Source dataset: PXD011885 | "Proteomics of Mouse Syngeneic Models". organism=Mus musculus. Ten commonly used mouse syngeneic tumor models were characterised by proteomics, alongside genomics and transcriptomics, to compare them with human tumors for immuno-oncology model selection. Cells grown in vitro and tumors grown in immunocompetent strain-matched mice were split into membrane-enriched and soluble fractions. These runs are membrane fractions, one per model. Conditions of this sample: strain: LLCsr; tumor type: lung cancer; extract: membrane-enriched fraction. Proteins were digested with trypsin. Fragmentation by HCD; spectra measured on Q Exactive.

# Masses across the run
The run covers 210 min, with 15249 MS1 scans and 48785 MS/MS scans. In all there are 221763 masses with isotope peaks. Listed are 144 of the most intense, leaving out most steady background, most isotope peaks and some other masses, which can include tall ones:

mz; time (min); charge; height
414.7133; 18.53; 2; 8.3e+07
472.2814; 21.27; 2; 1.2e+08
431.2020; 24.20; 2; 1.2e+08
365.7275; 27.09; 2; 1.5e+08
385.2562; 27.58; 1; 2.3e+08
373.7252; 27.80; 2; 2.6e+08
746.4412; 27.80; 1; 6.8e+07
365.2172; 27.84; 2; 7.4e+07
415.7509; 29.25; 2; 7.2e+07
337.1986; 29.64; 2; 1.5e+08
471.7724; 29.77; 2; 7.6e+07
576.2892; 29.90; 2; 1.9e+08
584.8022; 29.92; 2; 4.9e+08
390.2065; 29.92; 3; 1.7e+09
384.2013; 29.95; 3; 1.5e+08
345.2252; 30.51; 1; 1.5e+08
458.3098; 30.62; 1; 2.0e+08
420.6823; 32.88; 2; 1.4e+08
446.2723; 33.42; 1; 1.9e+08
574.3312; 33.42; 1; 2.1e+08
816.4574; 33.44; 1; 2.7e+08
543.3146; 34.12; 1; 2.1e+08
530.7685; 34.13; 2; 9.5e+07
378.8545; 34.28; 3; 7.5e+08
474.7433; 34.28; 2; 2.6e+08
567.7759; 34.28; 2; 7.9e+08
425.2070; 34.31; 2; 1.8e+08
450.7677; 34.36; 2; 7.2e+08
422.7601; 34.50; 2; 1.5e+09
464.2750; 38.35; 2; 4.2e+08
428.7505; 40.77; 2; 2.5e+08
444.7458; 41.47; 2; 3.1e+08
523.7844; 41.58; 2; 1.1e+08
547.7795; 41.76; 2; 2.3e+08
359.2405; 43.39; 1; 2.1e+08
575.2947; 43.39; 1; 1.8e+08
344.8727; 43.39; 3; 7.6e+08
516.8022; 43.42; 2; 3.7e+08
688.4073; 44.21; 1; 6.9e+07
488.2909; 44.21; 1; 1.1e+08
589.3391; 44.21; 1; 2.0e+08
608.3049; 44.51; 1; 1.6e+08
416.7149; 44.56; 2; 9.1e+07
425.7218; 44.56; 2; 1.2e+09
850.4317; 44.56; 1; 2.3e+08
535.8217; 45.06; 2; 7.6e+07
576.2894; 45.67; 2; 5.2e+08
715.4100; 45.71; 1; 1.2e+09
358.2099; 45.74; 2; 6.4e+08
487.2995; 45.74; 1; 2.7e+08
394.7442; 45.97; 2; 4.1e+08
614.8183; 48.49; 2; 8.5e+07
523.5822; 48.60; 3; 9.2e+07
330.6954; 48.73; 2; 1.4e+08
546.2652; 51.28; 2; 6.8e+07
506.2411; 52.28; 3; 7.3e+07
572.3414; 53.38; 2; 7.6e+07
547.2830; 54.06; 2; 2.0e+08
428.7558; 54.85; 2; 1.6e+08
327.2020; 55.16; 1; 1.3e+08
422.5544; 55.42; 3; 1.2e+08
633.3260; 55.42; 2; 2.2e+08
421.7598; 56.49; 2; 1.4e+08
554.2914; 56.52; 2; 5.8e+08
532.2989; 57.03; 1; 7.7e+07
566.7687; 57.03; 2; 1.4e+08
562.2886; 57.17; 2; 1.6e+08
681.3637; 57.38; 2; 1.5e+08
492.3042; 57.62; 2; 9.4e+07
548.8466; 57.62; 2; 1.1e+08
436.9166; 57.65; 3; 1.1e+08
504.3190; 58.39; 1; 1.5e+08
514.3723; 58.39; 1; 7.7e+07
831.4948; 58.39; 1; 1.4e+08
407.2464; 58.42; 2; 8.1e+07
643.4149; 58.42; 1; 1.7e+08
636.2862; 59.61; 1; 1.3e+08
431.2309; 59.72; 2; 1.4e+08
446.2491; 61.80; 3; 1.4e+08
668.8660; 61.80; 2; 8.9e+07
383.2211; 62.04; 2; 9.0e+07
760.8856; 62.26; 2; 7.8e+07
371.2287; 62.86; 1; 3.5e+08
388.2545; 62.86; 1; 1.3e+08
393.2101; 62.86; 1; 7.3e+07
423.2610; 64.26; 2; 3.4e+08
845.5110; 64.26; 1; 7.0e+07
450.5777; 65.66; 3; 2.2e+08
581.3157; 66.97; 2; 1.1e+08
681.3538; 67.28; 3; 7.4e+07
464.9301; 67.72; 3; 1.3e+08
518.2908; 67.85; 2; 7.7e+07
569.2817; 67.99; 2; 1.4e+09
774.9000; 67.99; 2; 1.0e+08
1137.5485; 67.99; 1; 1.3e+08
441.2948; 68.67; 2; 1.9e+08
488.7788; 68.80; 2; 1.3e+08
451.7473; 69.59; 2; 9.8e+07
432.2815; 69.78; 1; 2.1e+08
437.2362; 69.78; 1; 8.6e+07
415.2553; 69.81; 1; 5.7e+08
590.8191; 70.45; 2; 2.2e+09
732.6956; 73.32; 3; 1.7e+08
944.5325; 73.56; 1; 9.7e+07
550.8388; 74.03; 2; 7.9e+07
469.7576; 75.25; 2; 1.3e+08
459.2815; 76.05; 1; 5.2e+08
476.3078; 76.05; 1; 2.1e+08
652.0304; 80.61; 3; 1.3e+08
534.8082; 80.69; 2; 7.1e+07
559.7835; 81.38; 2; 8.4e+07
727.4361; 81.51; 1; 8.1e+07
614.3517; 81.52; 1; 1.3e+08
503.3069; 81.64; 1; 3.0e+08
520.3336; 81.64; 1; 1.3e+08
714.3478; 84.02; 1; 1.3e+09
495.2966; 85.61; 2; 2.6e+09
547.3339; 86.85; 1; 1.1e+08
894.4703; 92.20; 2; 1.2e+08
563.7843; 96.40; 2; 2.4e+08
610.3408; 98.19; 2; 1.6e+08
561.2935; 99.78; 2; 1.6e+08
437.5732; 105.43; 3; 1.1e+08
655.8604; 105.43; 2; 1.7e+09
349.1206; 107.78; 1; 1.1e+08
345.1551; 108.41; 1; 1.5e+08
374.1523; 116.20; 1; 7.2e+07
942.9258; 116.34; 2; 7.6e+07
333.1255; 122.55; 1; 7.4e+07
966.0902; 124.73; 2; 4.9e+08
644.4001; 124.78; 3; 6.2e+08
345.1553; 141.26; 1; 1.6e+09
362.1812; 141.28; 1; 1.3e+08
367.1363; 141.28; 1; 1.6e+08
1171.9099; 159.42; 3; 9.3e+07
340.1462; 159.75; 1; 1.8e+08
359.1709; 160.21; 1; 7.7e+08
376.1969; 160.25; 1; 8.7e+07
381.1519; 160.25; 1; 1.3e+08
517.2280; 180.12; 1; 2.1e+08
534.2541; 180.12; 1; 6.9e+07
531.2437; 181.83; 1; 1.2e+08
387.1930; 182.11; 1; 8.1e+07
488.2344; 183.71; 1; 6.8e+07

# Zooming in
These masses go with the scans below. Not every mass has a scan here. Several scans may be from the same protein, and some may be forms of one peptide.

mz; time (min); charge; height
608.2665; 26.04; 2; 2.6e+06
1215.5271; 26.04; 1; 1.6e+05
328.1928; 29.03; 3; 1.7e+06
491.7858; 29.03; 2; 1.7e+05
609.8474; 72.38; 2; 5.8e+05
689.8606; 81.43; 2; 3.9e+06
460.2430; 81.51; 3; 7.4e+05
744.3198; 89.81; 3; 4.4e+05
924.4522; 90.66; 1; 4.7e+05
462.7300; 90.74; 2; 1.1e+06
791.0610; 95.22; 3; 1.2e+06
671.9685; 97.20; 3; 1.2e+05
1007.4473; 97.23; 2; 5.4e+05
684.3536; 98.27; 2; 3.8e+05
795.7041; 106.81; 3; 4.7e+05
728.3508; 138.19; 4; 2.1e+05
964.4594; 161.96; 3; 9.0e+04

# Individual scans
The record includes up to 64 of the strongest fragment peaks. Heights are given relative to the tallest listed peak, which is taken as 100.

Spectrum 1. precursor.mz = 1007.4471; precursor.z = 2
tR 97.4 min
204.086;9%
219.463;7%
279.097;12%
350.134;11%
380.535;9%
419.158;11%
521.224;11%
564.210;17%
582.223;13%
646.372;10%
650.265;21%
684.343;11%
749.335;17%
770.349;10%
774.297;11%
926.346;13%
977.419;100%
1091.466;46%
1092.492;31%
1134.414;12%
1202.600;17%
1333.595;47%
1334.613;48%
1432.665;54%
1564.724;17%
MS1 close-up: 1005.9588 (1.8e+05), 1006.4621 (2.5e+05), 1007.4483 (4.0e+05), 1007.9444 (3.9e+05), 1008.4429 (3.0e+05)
What each peak is: {"b2": 279.097, "b3": 350.134, "DATM internal": 419.158, "y5": 521.224, "b5-H2O": 564.210, "b5": 582.223, "y6": 650.265, "y7": 749.335, "y9": 977.419, "y10": 1091.466, "y12": 1333.595, "y13": 1432.665}
Proposed sequence: YDATMVEINPMVEDSDGK, secure, 99%

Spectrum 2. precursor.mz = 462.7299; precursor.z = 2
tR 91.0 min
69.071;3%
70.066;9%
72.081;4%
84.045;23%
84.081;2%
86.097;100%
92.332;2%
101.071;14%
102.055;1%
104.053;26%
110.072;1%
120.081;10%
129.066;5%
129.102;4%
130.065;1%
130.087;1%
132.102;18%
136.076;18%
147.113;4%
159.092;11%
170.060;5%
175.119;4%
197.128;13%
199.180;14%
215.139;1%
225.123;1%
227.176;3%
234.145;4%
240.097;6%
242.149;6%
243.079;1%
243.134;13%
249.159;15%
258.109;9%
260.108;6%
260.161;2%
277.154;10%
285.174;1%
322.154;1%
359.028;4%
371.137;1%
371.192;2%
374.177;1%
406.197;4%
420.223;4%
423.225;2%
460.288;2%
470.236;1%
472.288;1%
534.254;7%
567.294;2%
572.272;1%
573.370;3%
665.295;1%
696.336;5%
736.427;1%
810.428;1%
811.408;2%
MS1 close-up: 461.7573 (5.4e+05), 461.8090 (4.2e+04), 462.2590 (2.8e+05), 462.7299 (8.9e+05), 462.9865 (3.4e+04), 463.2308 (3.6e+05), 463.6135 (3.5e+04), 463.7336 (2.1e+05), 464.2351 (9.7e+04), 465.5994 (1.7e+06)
What each peak is: {"imm(E-H2O)": 84.045, "imm(L/I)": 86.097, "imm(Q)": 101.071, "imm(E)": 102.055, "imm(M)": 104.053, "y1": 132.102, "imm(Y)": 136.076, "EQ-H2O internal": 240.097, "y2-H2O": 242.149, "y2-NH3": 243.134, "a2": 249.159, "EQ internal": 258.109, "QM internal": 260.108, "y2": 260.161, "b2": 277.154, "LEQ internal": 371.192, "y3-NH3": 374.177, "b3": 406.197, "b4": 534.254, "b5": 665.295}
Proposed sequence: YLEQMQI, secure, 98%

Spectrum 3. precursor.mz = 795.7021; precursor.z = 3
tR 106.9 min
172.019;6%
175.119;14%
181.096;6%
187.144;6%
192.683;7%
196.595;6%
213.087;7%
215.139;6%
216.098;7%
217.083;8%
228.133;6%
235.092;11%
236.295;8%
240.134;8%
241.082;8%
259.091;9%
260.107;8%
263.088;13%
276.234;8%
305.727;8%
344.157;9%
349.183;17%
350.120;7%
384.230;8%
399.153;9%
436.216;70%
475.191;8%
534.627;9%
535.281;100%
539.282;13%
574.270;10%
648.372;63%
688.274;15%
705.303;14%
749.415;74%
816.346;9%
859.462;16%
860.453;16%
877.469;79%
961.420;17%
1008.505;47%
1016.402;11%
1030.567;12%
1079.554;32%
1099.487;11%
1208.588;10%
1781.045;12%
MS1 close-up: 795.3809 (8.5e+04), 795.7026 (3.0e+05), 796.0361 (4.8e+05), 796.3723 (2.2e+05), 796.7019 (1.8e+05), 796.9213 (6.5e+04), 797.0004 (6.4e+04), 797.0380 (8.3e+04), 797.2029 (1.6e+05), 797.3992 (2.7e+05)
What each peak is: {"y1": 175.119, "TL-CO internal": 187.144, "TL internal": 215.139, "SQ internal": 216.098, "SE internal": 217.083, "QV internal": 228.133, "a2": 235.092, "EE-H2O internal": 241.082, "EE internal": 259.091, "MQ internal": 260.107, "b2": 263.088, "SQQ internal": 344.157, "y3": 349.183, "b3": 350.120, "y4": 436.216, "y5": 535.281, "y6": 648.372, "b6-NH3": 688.274, "b6": 705.303, "y7": 749.415, "b7-NH3": 816.346, "y8-H2O": 859.462, "y8-NH3": 860.453, "y8": 877.469, "b8": 961.420, "y9": 1008.505, "y10": 1079.554, "y11": 1208.588}
Proposed sequence: MMSQQVQQSEEAMQTLVSSSR, secure, 99%

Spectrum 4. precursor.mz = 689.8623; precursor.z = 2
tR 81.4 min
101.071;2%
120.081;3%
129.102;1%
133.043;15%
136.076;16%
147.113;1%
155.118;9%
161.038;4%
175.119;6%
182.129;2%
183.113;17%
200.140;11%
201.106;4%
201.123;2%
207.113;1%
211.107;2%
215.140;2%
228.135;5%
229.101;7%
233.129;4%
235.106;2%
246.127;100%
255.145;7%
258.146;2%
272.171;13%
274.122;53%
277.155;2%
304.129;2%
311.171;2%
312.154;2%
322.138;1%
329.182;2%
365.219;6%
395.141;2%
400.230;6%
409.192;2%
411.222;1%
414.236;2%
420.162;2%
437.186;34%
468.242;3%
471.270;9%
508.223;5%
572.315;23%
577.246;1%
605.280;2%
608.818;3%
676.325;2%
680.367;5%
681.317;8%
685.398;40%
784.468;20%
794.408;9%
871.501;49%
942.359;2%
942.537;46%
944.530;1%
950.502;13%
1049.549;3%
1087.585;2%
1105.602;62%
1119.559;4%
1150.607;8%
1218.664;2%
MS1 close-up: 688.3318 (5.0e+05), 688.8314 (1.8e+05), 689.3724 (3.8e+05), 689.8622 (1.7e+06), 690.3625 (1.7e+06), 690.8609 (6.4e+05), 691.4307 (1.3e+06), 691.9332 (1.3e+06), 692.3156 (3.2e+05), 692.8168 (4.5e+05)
What each peak is: {"imm(Q)": 101.071, "a1": 133.043, "imm(Y)": 136.076, "y1": 175.119, "YA-CO internal": 207.113, "LT internal": 215.140, "YA internal": 235.106, "a2": 246.127, "y2-NH3": 255.145, "ASV internal": 258.146, "y2": 272.171, "b2": 274.122, "LY internal": 277.155, "YAS-H2O internal": 304.129, "YAS internal": 322.138, "y3": 400.230, "a3": 409.192, "LTAQ internal": 414.236, "b3": 437.186, "y4": 471.270, "b4": 508.223, "y5": 572.315, "b5-H2O": 577.246, "y6": 685.398, "y7": 784.468, "y8": 871.501, "y9": 942.537, "y10-H2O": 1087.585, "y10": 1105.602}
Proposed sequence: C[Carbamidomethyl]LYASVLTAQPR, secure, 99%

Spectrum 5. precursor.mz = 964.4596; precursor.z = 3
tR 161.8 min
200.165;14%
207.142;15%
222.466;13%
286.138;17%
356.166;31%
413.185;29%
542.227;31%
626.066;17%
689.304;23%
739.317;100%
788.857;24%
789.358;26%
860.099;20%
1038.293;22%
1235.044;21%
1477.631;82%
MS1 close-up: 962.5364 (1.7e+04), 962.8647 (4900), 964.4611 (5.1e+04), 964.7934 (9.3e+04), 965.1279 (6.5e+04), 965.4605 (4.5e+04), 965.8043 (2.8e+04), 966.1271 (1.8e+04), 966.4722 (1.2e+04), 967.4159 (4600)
What each peak is: {"VGE internal": 286.138, "b3": 356.166, "b4": 413.185, "b5": 542.227, "b6": 689.304, "y11²⁺": 739.317, "y12²⁺": 788.857, "y12²⁺ 13C": 789.358, "y11": 1477.631}
Proposed sequence: C[Pyro-carbamidomethyl]LVGEFVSDVLLVPDNC[Carbamidomethyl]QFFHQER, uncertain, 40%

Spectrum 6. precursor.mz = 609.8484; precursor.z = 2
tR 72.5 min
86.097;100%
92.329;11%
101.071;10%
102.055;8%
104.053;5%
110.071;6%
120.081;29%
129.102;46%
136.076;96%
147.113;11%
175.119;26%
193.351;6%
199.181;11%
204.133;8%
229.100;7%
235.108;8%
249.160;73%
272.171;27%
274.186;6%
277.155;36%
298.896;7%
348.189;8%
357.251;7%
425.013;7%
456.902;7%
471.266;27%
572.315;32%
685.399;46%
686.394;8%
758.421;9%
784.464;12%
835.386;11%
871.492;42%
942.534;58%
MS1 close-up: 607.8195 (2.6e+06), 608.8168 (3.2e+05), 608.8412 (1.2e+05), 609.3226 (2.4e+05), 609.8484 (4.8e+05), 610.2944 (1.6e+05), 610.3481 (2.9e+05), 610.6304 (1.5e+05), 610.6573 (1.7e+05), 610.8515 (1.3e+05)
Compared with scan 4, the neutral mass is about 160.03 Da lighter. Shared peaks include scan 4's y1, y2, y4, y5, y6, y7, y8 and y9. Shifted by that mass: scan 4's b3 to 277.155 (b2 here), b4 to 348.189 (b3 here).
What each peak is: {"imm(L/I)": 86.097, "imm(Q)": 101.071, "imm(Y)": 136.076, "y1": 175.119, "YA internal": 235.108, "a2": 249.160, "y2": 272.171, "b2": 277.155, "b3": 348.189, "y4": 471.266, "y5": 572.315, "y6": 685.399, "y7": 784.464, "y8": 871.492, "y9": 942.534}
Proposed sequence: LYASVLTAQPR, secure, 99%

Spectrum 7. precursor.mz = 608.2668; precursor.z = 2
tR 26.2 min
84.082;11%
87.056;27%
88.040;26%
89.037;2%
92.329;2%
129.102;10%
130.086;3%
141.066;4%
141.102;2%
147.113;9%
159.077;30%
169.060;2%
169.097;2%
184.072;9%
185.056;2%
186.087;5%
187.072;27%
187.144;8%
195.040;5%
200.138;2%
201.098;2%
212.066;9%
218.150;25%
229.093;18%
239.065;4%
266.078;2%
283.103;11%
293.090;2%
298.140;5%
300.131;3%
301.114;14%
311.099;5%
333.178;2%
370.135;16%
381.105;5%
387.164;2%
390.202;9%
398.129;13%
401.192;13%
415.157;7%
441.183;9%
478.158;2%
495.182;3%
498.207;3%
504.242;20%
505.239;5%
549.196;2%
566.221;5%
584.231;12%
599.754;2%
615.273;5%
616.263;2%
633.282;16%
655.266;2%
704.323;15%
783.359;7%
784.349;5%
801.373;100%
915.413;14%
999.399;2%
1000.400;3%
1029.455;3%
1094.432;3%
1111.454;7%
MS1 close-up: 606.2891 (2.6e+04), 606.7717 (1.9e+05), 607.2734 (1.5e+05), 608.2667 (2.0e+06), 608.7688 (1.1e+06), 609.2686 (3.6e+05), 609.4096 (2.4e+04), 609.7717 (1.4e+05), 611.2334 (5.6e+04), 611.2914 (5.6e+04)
What each peak is: {"imm(K-NH3)": 84.082, "imm(N)": 87.056, "a1": 88.040, "y1-H2O": 129.102, "y1-NH3": 130.086, "PA-CO internal": 141.102, "y1": 147.113, "a2": 159.077, "b2-H2O": 169.060, "PA internal": 169.097, "AN internal": 186.087, "b2": 187.072, "y2-H2O": 200.138, "NN-CO internal": 201.098, "y2": 218.150, "NN internal": 229.093, "b3-H2O": 283.103, "PAE internal": 298.140, "ANN internal": 300.131, "b3": 301.114, "y3": 333.178, "a4": 387.164, "y4": 390.202, "b4-NH3": 398.129, "y8²⁺": 401.192, "b4": 415.157, "b5-NH3": 495.182, "y5": 504.242, "b6-NH3": 566.221, "PAENGD internal": 584.231, "prec-NH3²⁺": 599.754, "y6-H2O": 615.273, "y6-NH3": 616.263, "y6": 633.282, "y7": 704.323, "y8-H2O": 783.359, "y8-NH3": 784.349, "y8": 801.373, "y9": 915.413, "y10": 1029.455}
Proposed sequence: DANNPAENGDAK, secure, 99%

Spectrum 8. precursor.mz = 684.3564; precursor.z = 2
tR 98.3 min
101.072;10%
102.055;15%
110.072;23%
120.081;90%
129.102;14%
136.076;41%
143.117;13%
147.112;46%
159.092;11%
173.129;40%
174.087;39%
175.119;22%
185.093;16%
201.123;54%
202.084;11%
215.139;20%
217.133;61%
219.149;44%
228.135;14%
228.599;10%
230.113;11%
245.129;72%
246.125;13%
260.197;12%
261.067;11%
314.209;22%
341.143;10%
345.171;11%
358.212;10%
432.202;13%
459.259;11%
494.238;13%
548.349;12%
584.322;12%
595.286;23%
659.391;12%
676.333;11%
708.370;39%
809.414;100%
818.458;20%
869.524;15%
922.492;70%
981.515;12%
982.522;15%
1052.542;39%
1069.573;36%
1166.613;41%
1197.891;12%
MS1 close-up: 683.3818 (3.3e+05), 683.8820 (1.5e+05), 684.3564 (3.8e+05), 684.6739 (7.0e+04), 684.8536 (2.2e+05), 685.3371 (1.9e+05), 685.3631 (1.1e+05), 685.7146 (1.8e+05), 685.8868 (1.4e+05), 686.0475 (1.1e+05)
What each peak is: {"imm(F)": 120.081, "a2": 174.087, "y1": 175.119, "SP internal": 185.093, "b2": 202.084, "LT internal": 215.139, "PF-CO internal": 217.133, "PF internal": 245.129, "PFL internal": 358.212, "PFLT internal": 459.259, "y4": 494.238, "y5": 595.286, "y6": 708.370, "y7": 809.414, "y8": 922.492, "y9-NH3": 1052.542, "y9": 1069.573, "y10": 1166.613}
Proposed sequence: NSPFLTITSMTR, secure, 99%

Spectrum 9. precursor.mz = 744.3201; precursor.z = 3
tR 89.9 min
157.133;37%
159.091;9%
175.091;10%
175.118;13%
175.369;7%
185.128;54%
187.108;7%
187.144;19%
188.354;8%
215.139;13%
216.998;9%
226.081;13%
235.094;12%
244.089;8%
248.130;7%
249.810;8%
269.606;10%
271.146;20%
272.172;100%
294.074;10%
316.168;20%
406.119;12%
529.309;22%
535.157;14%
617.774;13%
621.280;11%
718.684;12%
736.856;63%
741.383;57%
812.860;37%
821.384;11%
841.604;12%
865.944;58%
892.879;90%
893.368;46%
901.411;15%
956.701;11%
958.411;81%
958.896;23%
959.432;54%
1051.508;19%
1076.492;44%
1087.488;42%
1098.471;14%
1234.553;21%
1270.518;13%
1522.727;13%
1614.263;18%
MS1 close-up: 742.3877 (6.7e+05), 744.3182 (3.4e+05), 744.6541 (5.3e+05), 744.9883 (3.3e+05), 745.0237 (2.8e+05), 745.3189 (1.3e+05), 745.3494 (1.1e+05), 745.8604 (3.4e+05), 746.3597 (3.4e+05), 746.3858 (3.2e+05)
What each peak is: {"a2": 157.133, "y1": 175.118, "b2": 185.128, "y2": 272.172, "b3": 316.168, "MC[Carbamidomethyl]N internal": 406.119, "y4": 529.309, "y10²⁺": 617.774, "y6": 741.383, "y13²⁺": 812.860, "y14²⁺": 892.879, "y7": 901.411, "y15²⁺": 958.411, "y9": 1087.488, "y10": 1234.553}
Proposed sequence: IAMMC[Carbamidomethyl]NEFFEGC[Carbamidomethyl]PDKEPR, secure, 99%

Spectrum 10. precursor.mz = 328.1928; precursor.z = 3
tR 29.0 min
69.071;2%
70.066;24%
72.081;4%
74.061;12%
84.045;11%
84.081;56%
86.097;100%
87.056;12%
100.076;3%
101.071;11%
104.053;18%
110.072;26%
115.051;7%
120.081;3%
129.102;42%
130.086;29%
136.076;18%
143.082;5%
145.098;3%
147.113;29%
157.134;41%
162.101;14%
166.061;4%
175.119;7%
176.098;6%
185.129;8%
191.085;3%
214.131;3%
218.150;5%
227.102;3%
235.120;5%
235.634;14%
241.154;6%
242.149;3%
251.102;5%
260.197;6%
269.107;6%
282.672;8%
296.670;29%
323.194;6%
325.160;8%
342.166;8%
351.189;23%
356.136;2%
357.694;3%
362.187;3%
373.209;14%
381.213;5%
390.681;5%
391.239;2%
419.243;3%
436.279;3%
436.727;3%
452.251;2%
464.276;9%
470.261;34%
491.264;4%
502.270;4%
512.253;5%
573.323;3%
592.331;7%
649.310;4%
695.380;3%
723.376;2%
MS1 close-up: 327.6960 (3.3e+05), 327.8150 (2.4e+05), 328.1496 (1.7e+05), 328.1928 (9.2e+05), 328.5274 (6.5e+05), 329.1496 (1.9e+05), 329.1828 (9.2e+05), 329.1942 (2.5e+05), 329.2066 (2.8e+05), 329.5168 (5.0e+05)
What each peak is: {"y1²⁺": 74.061, "imm(Q-NH3)": 84.045, "imm(K-NH3)": 84.081, "imm(L/I)": 86.097, "imm(Q)": 101.071, "imm(M)": 104.053, "imm(H)": 110.072, "y1-H2O": 129.102, "y1-NH3": 130.086, "y1": 147.113, "b3²⁺": 176.098, "b2": 214.131, "LQ internal": 242.149, "y2": 260.197, "b5²⁺": 296.670, "a3": 323.194, "b3": 351.189, "b6²⁺": 362.187, "y3": 391.239, "a4": 436.279, "b4": 464.276, "y4-NH3": 502.270, "b5": 592.331, "a6": 695.380, "b6": 723.376}
Proposed sequence: RGHLQMLK, secure, 99%

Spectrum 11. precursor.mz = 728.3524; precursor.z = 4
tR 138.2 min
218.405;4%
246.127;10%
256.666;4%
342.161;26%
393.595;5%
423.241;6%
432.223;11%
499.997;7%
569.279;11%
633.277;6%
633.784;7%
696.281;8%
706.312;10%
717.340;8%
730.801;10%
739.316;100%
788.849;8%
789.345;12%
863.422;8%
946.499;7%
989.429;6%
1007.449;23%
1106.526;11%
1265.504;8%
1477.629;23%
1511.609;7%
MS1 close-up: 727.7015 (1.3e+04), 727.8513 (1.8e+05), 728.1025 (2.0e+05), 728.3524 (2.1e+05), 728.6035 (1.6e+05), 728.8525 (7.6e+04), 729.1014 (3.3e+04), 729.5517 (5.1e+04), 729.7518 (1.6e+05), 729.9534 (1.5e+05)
What each peak is: {"a2": 246.127, "y3": 432.223, "y4": 569.279, "y9²⁺": 633.277, "y9²⁺ 13C": 633.784, "b6": 706.312, "y11-NH3²⁺": 730.801, "y11²⁺": 739.316, "y12²⁺": 788.849, "y12²⁺ 13C": 789.345, "y6": 863.422, "b9-H2O": 989.429, "b9": 1007.449, "b10": 1106.526, "y11": 1477.629}
Proposed sequence: C[Carbamidomethyl]LVGEFVSDVLLVPDNC[Carbamidomethyl]QFFHQER at M+2, probable, 90%

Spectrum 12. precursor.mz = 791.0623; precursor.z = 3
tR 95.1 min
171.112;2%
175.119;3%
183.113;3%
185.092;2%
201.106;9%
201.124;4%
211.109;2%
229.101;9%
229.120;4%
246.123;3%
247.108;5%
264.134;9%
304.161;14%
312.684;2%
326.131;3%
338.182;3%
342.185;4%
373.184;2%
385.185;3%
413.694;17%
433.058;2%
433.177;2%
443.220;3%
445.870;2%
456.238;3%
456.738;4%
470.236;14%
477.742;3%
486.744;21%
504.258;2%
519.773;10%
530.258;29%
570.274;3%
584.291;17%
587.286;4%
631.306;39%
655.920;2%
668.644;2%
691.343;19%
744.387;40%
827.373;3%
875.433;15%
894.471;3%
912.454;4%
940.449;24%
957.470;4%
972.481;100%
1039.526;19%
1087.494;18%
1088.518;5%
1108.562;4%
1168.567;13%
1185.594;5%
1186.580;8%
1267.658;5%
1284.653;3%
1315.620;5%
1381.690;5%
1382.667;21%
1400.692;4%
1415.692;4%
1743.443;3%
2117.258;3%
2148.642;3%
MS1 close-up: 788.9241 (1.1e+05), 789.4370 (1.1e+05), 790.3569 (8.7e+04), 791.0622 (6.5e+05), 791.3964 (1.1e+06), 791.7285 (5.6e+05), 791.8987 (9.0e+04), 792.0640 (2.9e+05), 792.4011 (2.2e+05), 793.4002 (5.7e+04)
What each peak is: {"GI internal": 171.112, "y1": 175.119, "IS-H2O internal": 183.113, "PM-CO internal": 201.106, "IS internal": 201.124, "VE-H2O internal": 211.109, "PM internal": 229.101, "VE internal": 229.120, "a2": 264.134, "y2": 304.161, "ISH internal": 338.182, "PML internal": 342.185, "b7-H2O²⁺": 385.185, "b8-H2O²⁺": 413.694, "b4-NH3": 433.177, "b9-H2O²⁺": 470.236, "y8-H2O²⁺": 477.742, "y8²⁺": 486.744, "b10-H2O²⁺": 519.773, "y4": 530.258, "b11-H2O²⁺": 584.291, "y5": 631.306, "b13-H2O²⁺": 691.343, "y6": 744.387, "b8-NH3": 827.373, "y7": 875.433, "b17-H2O²⁺": 912.454, "b9-NH3": 940.449, "b9": 957.470, "y8": 972.481, "b10-NH3": 1039.526, "y9": 1087.494, "b11-NH3": 1168.567, "b11": 1185.594, "y10": 1186.580, "b12": 1284.653, "y11": 1315.620, "b13-H2O": 1381.690, "b13-NH3": 1382.667}
Proposed sequence: QYGTISHGIVEVDPMLTPEER, secure, 99%

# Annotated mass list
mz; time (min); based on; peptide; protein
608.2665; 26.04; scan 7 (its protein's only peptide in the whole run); DANNPAENGDAK; Hmgn2 (rests on one peptide)
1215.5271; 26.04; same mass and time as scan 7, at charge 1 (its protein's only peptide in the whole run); DANNPAENGDAK; Hmgn2 (rests on one peptide)
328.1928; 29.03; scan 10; RGHLQMLK; Nifk
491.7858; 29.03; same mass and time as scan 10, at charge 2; RGHLQMLK; Nifk
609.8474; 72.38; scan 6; LYASVLTAQPR; Eef2
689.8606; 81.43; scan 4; C[Carbamidomethyl]LYASVLTAQPR; Eef2
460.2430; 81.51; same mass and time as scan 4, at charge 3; C[Carbamidomethyl]LYASVLTAQPR; Eef2
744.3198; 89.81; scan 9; IAMMC[Carbamidomethyl]NEFFEGC[Carbamidomethyl]PDKEPR; S100a4
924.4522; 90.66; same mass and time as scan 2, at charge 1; YLEQMQI; Aplp2
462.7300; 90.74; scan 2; YLEQMQI; Aplp2
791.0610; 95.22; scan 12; QYGTISHGIVEVDPMLTPEER; Aplp2
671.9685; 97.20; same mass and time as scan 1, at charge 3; YDATMVEINPMVEDSDGK; Sucla2
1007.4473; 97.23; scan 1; YDATMVEINPMVEDSDGK; Sucla2
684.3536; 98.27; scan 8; NSPFLTITSMTR; Rpn1
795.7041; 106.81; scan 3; MMSQQVQQSEEAMQTLVSSSR; Bnip1
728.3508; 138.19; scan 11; C[Carbamidomethyl]LVGEFVSDVLLVPDNC[Carbamidomethyl]QFFHQER at M+2; Aplp2
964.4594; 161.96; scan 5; C[Pyro-carbamidomethyl]LVGEFVSDVLLVPDNC[Carbamidomethyl]QFFHQER (only a guess); Aplp2, if the peptide is right

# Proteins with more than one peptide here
- Scans 2, 11 and 12: 3 peptides of Amyloid beta precursor like protein 2 (Aplp2, Q06335). These scans cover residues 133-156, 664-684 and 701-707 of its 707 residues. Scan 5 may belong here too.
- Scans 4 and 6: 2 peptides of Elongation factor 2 (Eef2, P58252). These scans cover residues 728-739 of its 858 residues.